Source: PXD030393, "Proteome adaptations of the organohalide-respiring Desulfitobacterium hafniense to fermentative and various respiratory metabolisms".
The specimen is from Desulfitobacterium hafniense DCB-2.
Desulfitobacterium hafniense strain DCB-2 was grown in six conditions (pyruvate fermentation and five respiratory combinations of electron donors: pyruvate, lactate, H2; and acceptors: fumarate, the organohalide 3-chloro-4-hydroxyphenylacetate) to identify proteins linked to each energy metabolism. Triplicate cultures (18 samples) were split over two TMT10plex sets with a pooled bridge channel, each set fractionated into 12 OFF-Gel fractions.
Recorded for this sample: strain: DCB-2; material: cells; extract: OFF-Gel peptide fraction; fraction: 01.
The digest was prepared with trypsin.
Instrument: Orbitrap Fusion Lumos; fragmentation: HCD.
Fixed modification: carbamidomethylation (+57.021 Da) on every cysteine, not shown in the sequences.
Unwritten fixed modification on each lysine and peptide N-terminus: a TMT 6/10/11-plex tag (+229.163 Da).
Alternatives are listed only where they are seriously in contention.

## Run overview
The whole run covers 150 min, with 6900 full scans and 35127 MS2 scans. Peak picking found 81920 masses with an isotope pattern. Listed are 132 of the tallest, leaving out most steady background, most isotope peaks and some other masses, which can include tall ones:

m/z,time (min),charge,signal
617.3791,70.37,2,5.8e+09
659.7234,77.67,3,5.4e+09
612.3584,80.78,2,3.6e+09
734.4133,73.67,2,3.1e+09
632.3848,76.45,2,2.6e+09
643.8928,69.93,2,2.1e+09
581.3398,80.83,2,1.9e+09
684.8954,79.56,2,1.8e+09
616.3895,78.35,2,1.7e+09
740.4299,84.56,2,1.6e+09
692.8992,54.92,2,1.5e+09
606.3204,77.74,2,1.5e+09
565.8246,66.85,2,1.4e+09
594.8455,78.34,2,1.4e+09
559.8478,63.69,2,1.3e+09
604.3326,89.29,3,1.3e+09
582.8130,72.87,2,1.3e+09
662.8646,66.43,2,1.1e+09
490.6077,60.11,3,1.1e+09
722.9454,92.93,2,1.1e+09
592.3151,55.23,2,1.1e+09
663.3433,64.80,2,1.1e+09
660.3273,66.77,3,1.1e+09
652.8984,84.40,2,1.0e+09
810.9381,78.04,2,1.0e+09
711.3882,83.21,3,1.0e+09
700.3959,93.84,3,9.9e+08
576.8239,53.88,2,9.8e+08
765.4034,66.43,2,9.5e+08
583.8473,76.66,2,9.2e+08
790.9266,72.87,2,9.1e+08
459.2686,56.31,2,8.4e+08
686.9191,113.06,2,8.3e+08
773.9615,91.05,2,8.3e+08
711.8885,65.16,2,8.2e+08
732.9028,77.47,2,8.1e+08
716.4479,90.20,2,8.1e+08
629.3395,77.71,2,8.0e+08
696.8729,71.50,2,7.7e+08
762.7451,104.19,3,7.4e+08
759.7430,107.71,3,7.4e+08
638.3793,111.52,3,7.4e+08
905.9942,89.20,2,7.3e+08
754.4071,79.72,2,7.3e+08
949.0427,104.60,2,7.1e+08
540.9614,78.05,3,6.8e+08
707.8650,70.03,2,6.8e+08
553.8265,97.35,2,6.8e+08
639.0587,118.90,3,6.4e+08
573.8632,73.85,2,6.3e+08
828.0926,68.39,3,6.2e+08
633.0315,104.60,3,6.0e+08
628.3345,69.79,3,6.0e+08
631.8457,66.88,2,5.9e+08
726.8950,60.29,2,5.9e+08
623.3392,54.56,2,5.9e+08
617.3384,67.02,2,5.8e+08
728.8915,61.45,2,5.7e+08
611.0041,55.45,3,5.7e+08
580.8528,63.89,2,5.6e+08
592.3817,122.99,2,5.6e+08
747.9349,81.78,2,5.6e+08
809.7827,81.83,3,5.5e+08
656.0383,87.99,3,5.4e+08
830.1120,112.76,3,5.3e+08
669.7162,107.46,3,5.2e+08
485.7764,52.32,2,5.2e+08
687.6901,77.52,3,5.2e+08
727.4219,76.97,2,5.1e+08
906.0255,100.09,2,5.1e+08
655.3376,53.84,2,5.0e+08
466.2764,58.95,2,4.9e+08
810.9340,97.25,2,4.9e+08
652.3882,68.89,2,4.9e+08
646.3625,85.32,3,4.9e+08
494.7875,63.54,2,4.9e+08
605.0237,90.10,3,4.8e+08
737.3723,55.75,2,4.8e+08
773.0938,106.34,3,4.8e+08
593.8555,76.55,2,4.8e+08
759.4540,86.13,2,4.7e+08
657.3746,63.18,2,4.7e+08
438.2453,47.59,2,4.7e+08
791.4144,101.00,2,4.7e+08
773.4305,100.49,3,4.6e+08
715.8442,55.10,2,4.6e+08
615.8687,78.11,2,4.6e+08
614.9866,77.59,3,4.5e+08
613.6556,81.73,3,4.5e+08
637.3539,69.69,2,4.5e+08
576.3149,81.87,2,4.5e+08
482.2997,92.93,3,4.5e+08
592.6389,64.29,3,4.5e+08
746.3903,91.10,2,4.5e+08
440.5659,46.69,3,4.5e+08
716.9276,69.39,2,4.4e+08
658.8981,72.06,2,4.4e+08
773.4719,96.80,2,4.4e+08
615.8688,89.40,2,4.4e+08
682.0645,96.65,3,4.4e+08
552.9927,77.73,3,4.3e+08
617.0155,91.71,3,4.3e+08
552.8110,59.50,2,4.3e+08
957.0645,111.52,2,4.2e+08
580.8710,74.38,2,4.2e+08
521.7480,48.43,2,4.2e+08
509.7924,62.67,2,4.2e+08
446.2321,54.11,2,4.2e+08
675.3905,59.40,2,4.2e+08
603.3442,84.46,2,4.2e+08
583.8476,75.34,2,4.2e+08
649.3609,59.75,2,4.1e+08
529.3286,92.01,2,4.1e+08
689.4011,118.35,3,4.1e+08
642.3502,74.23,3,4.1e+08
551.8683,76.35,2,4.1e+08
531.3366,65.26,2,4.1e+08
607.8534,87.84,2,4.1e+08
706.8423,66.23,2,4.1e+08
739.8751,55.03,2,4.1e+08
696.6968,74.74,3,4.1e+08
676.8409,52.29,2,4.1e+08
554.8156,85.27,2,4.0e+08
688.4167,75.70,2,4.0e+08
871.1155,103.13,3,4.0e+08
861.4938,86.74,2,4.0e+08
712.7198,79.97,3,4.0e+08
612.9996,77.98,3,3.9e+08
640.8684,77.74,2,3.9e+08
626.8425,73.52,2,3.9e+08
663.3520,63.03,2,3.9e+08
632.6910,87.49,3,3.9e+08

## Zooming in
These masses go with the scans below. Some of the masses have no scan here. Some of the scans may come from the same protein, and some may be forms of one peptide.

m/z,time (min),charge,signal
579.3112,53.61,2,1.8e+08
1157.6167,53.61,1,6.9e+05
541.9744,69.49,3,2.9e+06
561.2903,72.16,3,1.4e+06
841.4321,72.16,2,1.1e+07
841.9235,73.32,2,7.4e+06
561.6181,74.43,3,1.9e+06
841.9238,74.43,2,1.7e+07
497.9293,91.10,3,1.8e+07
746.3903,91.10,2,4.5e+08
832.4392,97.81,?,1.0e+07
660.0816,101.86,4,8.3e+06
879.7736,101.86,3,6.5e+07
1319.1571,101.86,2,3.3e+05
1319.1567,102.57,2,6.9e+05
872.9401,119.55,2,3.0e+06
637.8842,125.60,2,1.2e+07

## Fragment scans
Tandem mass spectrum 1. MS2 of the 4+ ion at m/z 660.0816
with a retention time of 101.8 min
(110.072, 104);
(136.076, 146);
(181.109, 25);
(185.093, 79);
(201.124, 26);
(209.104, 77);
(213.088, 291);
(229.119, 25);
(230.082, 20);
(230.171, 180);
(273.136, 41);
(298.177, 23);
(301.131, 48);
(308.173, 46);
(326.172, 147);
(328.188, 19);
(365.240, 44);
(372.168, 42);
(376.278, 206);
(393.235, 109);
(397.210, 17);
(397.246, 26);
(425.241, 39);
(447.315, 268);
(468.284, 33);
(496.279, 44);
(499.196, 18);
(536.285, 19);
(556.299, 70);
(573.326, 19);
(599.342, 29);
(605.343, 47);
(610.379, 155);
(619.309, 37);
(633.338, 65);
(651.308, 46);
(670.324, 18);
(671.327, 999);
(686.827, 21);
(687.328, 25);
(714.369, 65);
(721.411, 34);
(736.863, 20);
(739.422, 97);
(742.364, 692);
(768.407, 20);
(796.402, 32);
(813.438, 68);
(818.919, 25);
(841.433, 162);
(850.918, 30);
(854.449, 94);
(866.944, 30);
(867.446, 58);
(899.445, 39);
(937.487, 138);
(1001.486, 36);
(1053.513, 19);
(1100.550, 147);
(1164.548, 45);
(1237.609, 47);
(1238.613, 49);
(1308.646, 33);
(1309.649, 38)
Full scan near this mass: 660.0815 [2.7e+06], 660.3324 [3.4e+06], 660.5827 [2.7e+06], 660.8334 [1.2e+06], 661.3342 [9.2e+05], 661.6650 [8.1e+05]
Leading candidate: YYDAVPDIVAHYM(ox)DEYAK (99%)
Protein: Pyruvate:ferredoxin oxidoreductase (Dhaf_0054, B8FY18)
Fragment annotation: 376.278 y1+; 447.315 y2+; 610.379 y3+; 739.422 y4+; 854.449 y5+; 1001.486 y6+; 1164.548 y7+; 651.308 y8++; 686.827 y9++; 393.235 b1+; 556.299 b2+; 671.327 b3+; 742.364 b4+; 841.433 b5+; 1053.513 b7+; 818.919 b12++; 721.411 y4-H2O+; 937.487 y6-CH4SO+; 1100.550 y7-CH4SO+; 1237.609 y8-CH4SO+; 619.309 y8-CH4SO++; 1308.646 y9-CH4SO+; 365.240 a1+; 714.369 a4+; 813.438 a5+; 181.109 AH-CO internal; 185.093 PD-CO internal; 201.124 DI-CO internal; 209.104 AH internal; 213.088 PD internal; 229.119 DI internal; 273.136 HY-CO internal; 301.131 HY internal; 308.173 VAH internal; 326.172 PDI internal; 328.188 DIV internal; 372.168 AHY internal; 425.241 VPDI internal; 496.279 PDIVA internal; 633.338 PDIVAH internal; 110.072 imm. H; 136.076 imm. Y; 230.171 whole tag; 687.328 y9++ iso1; 1238.613 y8-CH4SO+ iso1; 1309.649 y9-CH4SO+ iso1

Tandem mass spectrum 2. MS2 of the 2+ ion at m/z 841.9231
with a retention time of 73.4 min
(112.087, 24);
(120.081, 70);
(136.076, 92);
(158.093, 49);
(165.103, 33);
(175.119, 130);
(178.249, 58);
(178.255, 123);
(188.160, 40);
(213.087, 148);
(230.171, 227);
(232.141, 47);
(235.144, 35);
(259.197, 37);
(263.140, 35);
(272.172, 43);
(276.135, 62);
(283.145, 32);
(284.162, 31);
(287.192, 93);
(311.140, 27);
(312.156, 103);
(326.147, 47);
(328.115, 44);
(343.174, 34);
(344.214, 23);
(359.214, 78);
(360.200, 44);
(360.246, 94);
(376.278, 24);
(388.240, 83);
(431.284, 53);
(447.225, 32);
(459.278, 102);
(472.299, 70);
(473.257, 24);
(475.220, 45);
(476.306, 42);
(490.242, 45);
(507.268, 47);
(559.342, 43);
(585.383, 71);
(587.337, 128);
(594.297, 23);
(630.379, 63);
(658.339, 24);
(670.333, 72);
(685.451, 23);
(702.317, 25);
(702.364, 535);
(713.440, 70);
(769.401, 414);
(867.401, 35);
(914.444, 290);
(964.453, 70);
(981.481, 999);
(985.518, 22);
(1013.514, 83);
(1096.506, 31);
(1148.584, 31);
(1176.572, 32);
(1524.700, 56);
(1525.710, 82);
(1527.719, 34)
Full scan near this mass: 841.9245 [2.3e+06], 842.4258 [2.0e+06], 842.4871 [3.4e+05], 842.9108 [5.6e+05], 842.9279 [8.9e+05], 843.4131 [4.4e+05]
Leading candidate: GTAQN(deam)PDVYFQGR (99%)
Protein: Pyruvate:ferredoxin oxidoreductase (Dhaf_0054, B8FY18)
Fragment annotation: 175.119 y1+; 232.141 y2+; 360.200 y3+; 507.268 y4+; 670.333 y5+; 769.401 y6+; 981.481 y8+; 1096.506 y9+; 287.192 b1+; 388.240 b2+; 459.278 b3+; 587.337 b4+; 702.364 b5+; 914.444 b7+; 1013.514 b8+; 1176.572 b9+; 158.093 y1-NH3+; 343.174 y3-NH3+; 490.242 y4-NH3+; 867.401 y7-NH3+; 964.453 y8-NH3+; 259.197 a1+; 360.246 a2+; 431.284 a3+; 559.342 a4+; 985.518 a8+; 1148.584 a9+; 213.087 N(deam)P internal; 235.144 VY-CO internal; 263.140 VY internal; 276.135 FQ internal; 283.145 YF-CO internal; 311.140 YF internal; 312.156 PDV internal; 328.115 N(deam)PD internal; 475.220 PDVY internal; 112.087 imm. R-NH3; 120.081 imm. F; 136.076 imm. Y; 230.171 whole tag

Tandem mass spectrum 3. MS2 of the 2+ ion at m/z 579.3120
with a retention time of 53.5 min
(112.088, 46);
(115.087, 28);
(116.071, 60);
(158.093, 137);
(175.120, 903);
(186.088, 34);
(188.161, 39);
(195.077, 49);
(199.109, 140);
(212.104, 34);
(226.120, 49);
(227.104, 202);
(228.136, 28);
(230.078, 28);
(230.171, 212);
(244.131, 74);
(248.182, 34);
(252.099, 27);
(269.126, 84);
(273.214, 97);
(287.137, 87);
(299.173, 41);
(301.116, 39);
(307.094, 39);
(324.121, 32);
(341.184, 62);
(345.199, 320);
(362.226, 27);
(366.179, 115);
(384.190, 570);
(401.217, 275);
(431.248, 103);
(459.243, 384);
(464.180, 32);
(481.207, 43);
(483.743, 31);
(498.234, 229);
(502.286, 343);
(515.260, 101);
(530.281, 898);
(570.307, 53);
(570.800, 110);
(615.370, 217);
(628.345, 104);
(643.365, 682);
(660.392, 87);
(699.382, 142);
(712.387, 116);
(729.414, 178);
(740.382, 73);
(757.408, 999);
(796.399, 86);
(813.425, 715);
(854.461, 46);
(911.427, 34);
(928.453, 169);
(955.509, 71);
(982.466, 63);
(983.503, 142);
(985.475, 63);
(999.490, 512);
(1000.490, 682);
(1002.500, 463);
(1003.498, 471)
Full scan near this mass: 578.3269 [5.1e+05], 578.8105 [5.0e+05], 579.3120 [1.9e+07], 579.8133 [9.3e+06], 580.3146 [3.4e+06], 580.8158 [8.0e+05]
Leading candidate: DNALNPER (99%)
Protein: Pyruvate:ferredoxin oxidoreductase (Dhaf_0054, B8FY18)
Fragment annotation: 175.120 y1+; 401.217 y3+; 515.260 y4+; 628.345 y5+; 699.382 y6+; 813.425 y7+; 345.199 b1+; 459.243 b2+; 530.281 b3+; 643.365 b4+; 757.408 b5+; 854.461 b6+; 983.503 b7+; 158.093 y1-NH3+; 287.137 y2-NH3+; 384.190 y3-NH3+; 498.234 y4-NH3+; 796.399 y7-NH3+; 740.382 b5-NH3+; 431.248 a2+; 502.286 a3+; 615.370 a4+; 729.414 a5+; 955.509 a7+; 570.307 p-H2O++; 570.800 p-NH3++; 186.088 NA internal; 199.109 PE-CO internal; 212.104 NP internal; 227.104 PE internal; 228.136 LN internal; 299.173 NAL internal; 112.088 imm. R-NH3; 230.171 whole tag

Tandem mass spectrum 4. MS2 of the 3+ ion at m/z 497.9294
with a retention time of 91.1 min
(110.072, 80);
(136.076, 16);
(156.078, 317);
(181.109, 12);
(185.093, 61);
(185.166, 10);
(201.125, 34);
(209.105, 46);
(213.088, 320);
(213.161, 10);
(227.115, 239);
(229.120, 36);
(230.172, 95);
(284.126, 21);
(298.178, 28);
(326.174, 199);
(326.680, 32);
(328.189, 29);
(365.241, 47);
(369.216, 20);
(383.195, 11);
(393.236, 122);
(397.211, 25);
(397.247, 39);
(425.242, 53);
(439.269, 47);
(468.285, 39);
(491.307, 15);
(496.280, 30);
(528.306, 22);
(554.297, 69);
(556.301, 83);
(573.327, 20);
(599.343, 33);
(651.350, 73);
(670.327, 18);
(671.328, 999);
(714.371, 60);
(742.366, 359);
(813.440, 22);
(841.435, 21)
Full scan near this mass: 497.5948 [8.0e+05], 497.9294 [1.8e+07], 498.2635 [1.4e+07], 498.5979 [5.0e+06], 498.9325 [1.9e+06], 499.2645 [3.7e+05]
Compared with scan 1, the neutral mass is about 1145.53 Da lighter. The peaks in common include that scan's b1+, b2+, b3+, b4+ and b5+.
Leading candidate: YYDAVPDIVAH (99%)
Protein: Pyruvate:ferredoxin oxidoreductase (Dhaf_0054, B8FY18)
Fragment annotation: 156.078 y1+; 227.115 y2+; 439.269 y4+; 554.297 y5+; 651.350 y6+; 393.236 b1+; 556.301 b2+; 671.328 b3+; 742.366 b4+; 841.435 b5+; 209.105 y2-H2O+; 365.241 a1+; 528.306 a2+; 714.371 a4+; 813.440 a5+; 185.093 PD-CO internal; 185.166 IV-CO internal; 201.125 DI-CO internal; 213.088 PD internal; 213.161 IV internal; 229.120 DI internal; 326.174 PDI internal; 328.189 DIV internal; 383.195 DAVP internal; 425.242 VPDI internal; 496.280 PDIVA internal; 110.072 imm. H; 136.076 imm. Y; 230.172 whole tag

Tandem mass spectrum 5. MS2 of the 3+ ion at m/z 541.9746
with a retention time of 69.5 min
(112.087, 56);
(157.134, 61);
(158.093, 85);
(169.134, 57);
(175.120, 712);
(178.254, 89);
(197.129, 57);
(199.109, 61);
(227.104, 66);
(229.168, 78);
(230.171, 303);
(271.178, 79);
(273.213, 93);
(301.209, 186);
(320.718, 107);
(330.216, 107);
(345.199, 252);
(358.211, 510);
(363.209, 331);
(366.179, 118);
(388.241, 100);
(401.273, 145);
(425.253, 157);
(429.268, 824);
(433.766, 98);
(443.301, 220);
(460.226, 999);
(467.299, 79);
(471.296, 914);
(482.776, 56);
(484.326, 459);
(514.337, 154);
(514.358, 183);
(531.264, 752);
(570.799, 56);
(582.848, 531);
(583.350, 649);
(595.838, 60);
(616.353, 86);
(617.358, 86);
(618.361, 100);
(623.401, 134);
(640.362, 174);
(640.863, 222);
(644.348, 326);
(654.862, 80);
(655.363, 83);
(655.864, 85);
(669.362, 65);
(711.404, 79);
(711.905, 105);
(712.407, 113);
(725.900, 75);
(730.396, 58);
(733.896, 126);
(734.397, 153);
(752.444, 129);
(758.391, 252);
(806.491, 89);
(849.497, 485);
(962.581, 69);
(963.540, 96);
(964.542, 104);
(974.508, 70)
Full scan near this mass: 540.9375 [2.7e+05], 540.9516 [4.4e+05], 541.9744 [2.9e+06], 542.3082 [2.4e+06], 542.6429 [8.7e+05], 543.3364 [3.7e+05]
Leading candidate: DN(deam)ALNPERPVLR (99%)
Protein: Pyruvate:ferredoxin oxidoreductase (Dhaf_0054, B8FY18)
Fragment annotation: 175.120 y1+; 484.326 y4+; 320.718 y5++; 433.766 y7++; 582.848 y10++; 640.362 y11++; 345.199 b1+; 460.226 b2+; 531.264 b3+; 644.348 b4+; 758.391 b5+; 570.799 b8++; 158.093 y1-NH3+; 271.178 y2-NH3+; 467.299 y4-NH3+; 623.401 y5-NH3+; 752.444 y6-NH3+; 849.497 y7-NH3+; 425.253 y7-NH3++; 963.540 y8-NH3+; 616.353 a4+; 730.396 a5+; 169.134 PV-CO internal; 197.129 PV internal; 199.109 PE-CO internal; 227.104 PE internal; 112.087 imm. R-NH3; 230.171 whole tag; 583.350 y10++ iso1; 640.863 y11++ iso1; 964.542 y8-NH3+ iso1

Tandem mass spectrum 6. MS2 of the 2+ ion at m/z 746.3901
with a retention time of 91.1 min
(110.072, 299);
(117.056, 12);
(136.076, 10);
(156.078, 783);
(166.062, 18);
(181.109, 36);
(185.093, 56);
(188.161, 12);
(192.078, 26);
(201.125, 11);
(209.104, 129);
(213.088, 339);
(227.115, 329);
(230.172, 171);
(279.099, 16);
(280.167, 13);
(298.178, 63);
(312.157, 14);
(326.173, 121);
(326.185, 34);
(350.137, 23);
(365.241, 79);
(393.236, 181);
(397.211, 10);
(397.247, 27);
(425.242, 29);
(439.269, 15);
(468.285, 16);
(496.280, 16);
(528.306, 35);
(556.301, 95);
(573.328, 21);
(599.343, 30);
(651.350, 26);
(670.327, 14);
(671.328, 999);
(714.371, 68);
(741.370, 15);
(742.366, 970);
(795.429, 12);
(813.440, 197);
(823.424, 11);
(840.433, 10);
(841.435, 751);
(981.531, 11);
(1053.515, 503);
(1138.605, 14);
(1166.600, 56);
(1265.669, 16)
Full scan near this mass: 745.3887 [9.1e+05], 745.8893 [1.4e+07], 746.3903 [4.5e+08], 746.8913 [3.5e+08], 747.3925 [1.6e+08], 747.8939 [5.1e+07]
Same neutral mass as scan 4, at another charge and at about the same time. Shared peaks include scan 4's b2+, b3+, b4+, b5+, y1+, y2+, y4+ and y6+.
Leading candidate: YYDAVPDIVAH (99%)
Protein: Pyruvate:ferredoxin oxidoreductase (Dhaf_0054, B8FY18)
Fragment annotation: 156.078 y1+; 227.115 y2+; 326.185 y3+; 439.269 y4+; 651.350 y6+; 393.236 b1+; 556.301 b2+; 671.328 b3+; 742.366 b4+; 841.435 b5+; 1053.515 b7+; 1166.600 b8+; 1265.669 b9+; 209.104 y2-H2O+; 823.424 b5-H2O+; 365.241 a1+; 528.306 a2+; 714.371 a4+; 813.440 a5+; 1138.605 a8+; 185.093 PD-CO internal; 213.088 PD internal; 279.099 YD internal; 312.157 VPD internal; 326.173 PDI internal; 350.137 YDA internal; 425.242 VPDI internal; 496.280 PDIVA internal; 110.072 imm. H; 136.076 imm. Y; 230.172 whole tag

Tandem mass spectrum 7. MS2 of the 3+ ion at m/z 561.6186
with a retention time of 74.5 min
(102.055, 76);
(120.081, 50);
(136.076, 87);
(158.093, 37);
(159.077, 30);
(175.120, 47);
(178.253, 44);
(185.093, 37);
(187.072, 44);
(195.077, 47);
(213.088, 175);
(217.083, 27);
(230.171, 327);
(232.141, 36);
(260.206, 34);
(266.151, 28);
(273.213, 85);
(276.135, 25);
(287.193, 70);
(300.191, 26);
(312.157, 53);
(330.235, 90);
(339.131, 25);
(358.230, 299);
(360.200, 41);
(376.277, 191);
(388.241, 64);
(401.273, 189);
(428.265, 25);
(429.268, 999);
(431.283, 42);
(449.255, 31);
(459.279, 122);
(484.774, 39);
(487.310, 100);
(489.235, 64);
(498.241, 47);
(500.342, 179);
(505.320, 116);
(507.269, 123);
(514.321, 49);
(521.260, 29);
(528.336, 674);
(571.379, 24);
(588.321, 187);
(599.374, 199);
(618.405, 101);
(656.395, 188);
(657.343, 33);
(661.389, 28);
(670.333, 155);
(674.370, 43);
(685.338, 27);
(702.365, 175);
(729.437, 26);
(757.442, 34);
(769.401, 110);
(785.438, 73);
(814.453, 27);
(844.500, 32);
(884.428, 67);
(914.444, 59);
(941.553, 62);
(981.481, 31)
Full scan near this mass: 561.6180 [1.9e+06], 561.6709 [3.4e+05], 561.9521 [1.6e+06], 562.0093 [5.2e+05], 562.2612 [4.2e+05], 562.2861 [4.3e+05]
The same neutral mass as scan 2, at another charge. A modification may sit on another residue here, which would move the fragments between the two sites. Recurring here: that scan's b7+, y1+, y2+, y3+, y4+, y5+, y6+ and y8+.
Leading candidate: GTAQ(deam)NPDVYFQGR (98%)
Protein: Pyruvate:ferredoxin oxidoreductase (Dhaf_0054, B8FY18)
Fragment annotation: 175.120 y1+; 232.141 y2+; 360.200 y3+; 507.269 y4+; 670.333 y5+; 769.401 y6+; 884.428 y7+; 981.481 y8+; 287.193 b1+; 388.241 b2+; 459.279 b3+; 588.321 b4+; 702.365 b5+; 914.444 b7+; 158.093 y1-NH3+; 685.338 b5-NH3+; 431.283 a3+; 674.370 a5+; 312.157 PDV internal; 120.081 imm. F; 136.076 imm. Y; 230.171 whole tag

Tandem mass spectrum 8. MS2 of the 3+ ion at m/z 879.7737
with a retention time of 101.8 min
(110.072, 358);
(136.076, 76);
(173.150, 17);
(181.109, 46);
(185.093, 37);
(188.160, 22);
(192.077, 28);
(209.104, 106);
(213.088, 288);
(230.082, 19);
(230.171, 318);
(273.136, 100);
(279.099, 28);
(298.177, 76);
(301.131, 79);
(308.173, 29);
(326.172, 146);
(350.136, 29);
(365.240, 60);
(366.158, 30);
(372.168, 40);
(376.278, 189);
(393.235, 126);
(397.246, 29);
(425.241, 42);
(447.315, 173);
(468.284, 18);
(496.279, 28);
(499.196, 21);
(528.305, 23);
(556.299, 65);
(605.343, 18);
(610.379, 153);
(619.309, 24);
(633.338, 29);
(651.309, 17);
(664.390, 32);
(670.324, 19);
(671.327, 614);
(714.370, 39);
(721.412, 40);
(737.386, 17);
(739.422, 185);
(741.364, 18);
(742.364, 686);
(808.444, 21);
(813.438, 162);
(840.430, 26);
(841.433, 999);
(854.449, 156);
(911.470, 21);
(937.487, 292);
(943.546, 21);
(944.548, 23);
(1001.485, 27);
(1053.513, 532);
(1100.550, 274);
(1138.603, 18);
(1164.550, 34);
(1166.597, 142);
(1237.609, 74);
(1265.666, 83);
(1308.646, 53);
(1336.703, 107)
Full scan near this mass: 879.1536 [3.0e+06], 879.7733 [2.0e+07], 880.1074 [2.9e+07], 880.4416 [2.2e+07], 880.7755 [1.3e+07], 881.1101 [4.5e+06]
The same neutral mass as scan 1, in a different charge state and at about the same time. The peaks in common include scan 1's y1+, y2+, y3+, y4+, y5+, y6+, y7+ and y8++.
Leading candidate: YYDAVPDIVAHYM(ox)DEYAK (99%)
Protein: Pyruvate:ferredoxin oxidoreductase (Dhaf_0054, B8FY18)
Fragment annotation: 376.278 y1+; 447.315 y2+; 610.379 y3+; 739.422 y4+; 854.449 y5+; 1001.485 y6+; 1164.550 y7+; 651.309 y8++; 393.235 b1+; 556.299 b2+; 671.327 b3+; 742.364 b4+; 841.433 b5+; 1053.513 b7+; 1166.597 b8+; 1265.666 b9+; 1336.703 b10+; 737.386 b11++; 721.412 y4-H2O+; 937.487 y6-CH4SO+; 1100.550 y7-CH4SO+; 1237.609 y8-CH4SO+; 619.309 y8-CH4SO++; 1308.646 y9-CH4SO+; 365.240 a1+; 528.305 a2+; 714.370 a4+; 813.438 a5+; 1138.603 a8+; 181.109 AH-CO internal; 185.093 PD-CO internal; 209.104 AH internal; 213.088 PD internal; 273.136 HY-CO internal; 279.099 YD internal; 301.131 HY internal; 308.173 VAH internal; 326.172 PDI internal; 350.136 YDA internal; 372.168 AHY internal; 425.241 VPDI internal; 496.279 PDIVA internal; 633.338 PDIVAH internal; 110.072 imm. H; 136.076 imm. Y; 230.171 whole tag

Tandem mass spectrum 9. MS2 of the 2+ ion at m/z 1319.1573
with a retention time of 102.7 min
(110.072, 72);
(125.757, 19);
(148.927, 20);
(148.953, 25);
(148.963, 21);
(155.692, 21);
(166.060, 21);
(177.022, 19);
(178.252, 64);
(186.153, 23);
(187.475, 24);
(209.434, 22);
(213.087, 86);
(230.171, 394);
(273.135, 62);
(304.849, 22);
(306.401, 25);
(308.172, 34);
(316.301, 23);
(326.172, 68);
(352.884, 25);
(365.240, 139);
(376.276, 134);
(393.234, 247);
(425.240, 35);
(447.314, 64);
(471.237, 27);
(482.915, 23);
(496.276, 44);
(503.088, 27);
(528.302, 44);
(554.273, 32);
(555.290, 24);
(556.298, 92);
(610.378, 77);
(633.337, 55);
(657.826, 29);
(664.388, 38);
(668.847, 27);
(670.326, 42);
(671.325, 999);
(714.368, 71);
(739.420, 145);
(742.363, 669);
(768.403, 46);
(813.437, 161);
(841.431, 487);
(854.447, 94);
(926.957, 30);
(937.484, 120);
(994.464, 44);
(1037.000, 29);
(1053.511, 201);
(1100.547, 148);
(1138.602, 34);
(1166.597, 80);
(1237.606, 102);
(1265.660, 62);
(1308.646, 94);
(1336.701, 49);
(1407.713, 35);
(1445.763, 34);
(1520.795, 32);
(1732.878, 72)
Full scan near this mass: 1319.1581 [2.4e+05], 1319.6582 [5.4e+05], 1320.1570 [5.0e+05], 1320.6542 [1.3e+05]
The same neutral mass as scan 8, in a different charge state. The peaks in common include that scan's b8+, b9+, b10+, y1+, y2+, y3+, y4+ and y5+.
Leading candidate: YYDAVPDIVAHYM(ox)DEYAK (99%)
Protein: Pyruvate:ferredoxin oxidoreductase (Dhaf_0054, B8FY18)
Fragment annotation: 376.276 y1+; 447.314 y2+; 610.378 y3+; 739.420 y4+; 854.447 y5+; 393.234 b1+; 556.298 b2+; 671.325 b3+; 742.363 b4+; 841.431 b5+; 1053.511 b7+; 1166.597 b8+; 1265.660 b9+; 1336.701 b10+; 937.484 y6-CH4SO+; 1100.547 y7-CH4SO+; 1237.606 y8-CH4SO+; 1308.646 y9-CH4SO+; 1407.713 y10-CH4SO+; 1520.795 y11-CH4SO+; 1732.878 y13-CH4SO+; 365.240 a1+; 528.302 a2+; 714.368 a4+; 813.437 a5+; 1138.602 a8+; 213.087 PD internal; 308.172 VAH internal; 326.172 PDI internal; 425.240 VPDI internal; 471.237 VAHY internal; 496.276 PDIVA internal; 633.337 PDIVAH internal; 110.072 imm. H; 230.171 whole tag

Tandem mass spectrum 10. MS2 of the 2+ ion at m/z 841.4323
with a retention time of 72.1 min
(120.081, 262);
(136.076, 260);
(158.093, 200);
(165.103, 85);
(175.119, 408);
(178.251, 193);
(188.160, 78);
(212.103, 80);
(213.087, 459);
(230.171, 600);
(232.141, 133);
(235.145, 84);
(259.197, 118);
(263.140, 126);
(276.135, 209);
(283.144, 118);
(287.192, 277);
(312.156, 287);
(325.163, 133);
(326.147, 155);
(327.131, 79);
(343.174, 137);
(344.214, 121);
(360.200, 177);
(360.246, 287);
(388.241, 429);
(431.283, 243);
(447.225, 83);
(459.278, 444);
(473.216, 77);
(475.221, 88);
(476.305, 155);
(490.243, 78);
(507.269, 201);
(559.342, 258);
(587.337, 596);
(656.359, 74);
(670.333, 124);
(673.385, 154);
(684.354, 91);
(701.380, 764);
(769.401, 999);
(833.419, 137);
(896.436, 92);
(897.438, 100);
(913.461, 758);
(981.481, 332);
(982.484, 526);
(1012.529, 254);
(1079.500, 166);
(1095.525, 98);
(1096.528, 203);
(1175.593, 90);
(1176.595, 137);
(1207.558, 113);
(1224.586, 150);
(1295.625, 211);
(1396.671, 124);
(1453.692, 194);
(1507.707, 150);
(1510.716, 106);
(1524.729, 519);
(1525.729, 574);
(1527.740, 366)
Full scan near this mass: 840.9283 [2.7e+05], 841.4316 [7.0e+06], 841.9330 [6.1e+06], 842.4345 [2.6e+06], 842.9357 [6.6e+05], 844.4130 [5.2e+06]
Relative to scan 2, the neutral mass is about 0.98 Da lighter. The peaks in common include that scan's b4+, y1+, y2+, y3+, y4+, y5+, y6+ and y8+. Moved by the same mass: scan 2's b5+ to 701.380, b7+ to 913.461, b8+ to 1012.529, b9+ to 1175.593, y9+ to 1095.525.
Leading candidate: GTAQNPDVYFQGR (99%)
Protein: Pyruvate:ferredoxin oxidoreductase (Dhaf_0054, B8FY18)
Fragment annotation: 175.119 y1+; 232.141 y2+; 360.200 y3+; 507.269 y4+; 670.333 y5+; 769.401 y6+; 981.481 y8+; 1095.525 y9+; 287.192 b1+; 388.241 b2+; 459.278 b3+; 587.337 b4+; 701.380 b5+; 913.461 b7+; 1012.529 b8+; 1175.593 b9+; 158.093 y1-NH3+; 343.174 y3-NH3+; 490.243 y4-NH3+; 684.354 b5-NH3+; 896.436 b7-NH3+; 259.197 a1+; 360.246 a2+; 431.283 a3+; 559.342 a4+; 673.385 a5+; 212.103 NP internal; 213.087 PD internal; 235.145 VY-CO internal; 263.140 VY internal; 276.135 FQ internal; 312.156 PDV internal; 327.131 NPD internal; 475.221 PDVY internal; 120.081 imm. F; 136.076 imm. Y; 230.171 whole tag; 897.438 b7-NH3+ iso1

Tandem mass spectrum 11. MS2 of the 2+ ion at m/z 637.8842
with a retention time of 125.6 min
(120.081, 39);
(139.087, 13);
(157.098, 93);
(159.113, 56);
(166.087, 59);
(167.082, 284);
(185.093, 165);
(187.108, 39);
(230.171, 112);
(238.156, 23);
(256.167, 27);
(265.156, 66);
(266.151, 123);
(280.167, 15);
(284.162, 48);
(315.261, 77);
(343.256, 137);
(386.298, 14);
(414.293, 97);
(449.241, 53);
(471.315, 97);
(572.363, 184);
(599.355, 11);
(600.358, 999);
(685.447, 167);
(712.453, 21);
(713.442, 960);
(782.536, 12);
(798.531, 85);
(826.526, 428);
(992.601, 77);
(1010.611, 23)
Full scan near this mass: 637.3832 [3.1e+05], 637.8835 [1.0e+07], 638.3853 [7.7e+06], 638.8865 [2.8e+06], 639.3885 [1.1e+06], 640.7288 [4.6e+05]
Leading candidate: IAGELLPSVF (99%)
Protein: Pyruvate:ferredoxin oxidoreductase (Dhaf_0054, B8FY18)
Fragment annotation: 166.087 y1+; 265.156 y2+; 449.241 y4+; 343.256 b1+; 414.293 b2+; 471.315 b3+; 600.358 b4+; 713.442 b5+; 826.526 b6+; 1010.611 b8+; 992.601 b8-H2O+; 315.261 a1+; 386.298 a2+; 572.363 a4+; 685.447 a5+; 798.531 a6+; 157.098 PS-CO internal; 159.113 SV-CO internal; 167.082 PS-H2O internal; 185.093 PS internal; 187.108 SV internal; 266.151 PSV-H2O internal; 284.162 PSV internal; 120.081 imm. F; 230.171 whole tag

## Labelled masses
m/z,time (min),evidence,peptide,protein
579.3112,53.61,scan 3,DNALNPER,Pyruvate:ferredoxin oxidoreductase (B8FY18)
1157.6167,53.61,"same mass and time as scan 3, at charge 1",DNALNPER,Pyruvate:ferredoxin oxidoreductase (B8FY18)
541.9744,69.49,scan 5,DN(deam)ALNPERPVLR,Pyruvate:ferredoxin oxidoreductase (B8FY18)
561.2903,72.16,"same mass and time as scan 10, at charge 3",GTAQNPDVYFQGR,Pyruvate:ferredoxin oxidoreductase (B8FY18)
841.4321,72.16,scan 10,GTAQNPDVYFQGR,Pyruvate:ferredoxin oxidoreductase (B8FY18)
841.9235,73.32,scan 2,GTAQN(deam)PDVYFQGR,Pyruvate:ferredoxin oxidoreductase (B8FY18)
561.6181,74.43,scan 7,GTAQ(deam)NPDVYFQGR,Pyruvate:ferredoxin oxidoreductase (B8FY18)
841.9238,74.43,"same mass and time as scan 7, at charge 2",GTAQ(deam)NPDVYFQGR,Pyruvate:ferredoxin oxidoreductase (B8FY18)
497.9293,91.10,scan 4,YYDAVPDIVAH,Pyruvate:ferredoxin oxidoreductase (B8FY18)
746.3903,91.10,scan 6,YYDAVPDIVAH,Pyruvate:ferredoxin oxidoreductase (B8FY18)
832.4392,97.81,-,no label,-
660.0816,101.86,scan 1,YYDAVPDIVAHYM(ox)DEYAK,Pyruvate:ferredoxin oxidoreductase (B8FY18)
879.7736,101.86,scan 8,YYDAVPDIVAHYM(ox)DEYAK,Pyruvate:ferredoxin oxidoreductase (B8FY18)
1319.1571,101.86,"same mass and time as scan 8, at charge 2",YYDAVPDIVAHYM(ox)DEYAK,Pyruvate:ferredoxin oxidoreductase (B8FY18)
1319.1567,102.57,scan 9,YYDAVPDIVAHYM(ox)DEYAK,Pyruvate:ferredoxin oxidoreductase (B8FY18)
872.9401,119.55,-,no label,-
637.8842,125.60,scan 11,IAGELLPSVF,Pyruvate:ferredoxin oxidoreductase (B8FY18)

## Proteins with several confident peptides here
- Scans 1, 2, 3, 4, 5, 6, 7, 8, 9, 10 and 11: 6 peptides of Pyruvate:ferredoxin oxidoreductase (Dhaf_0054, B8FY18). These scans cover residues 99-108, 204-228 and 234-251 of its 1176 residues.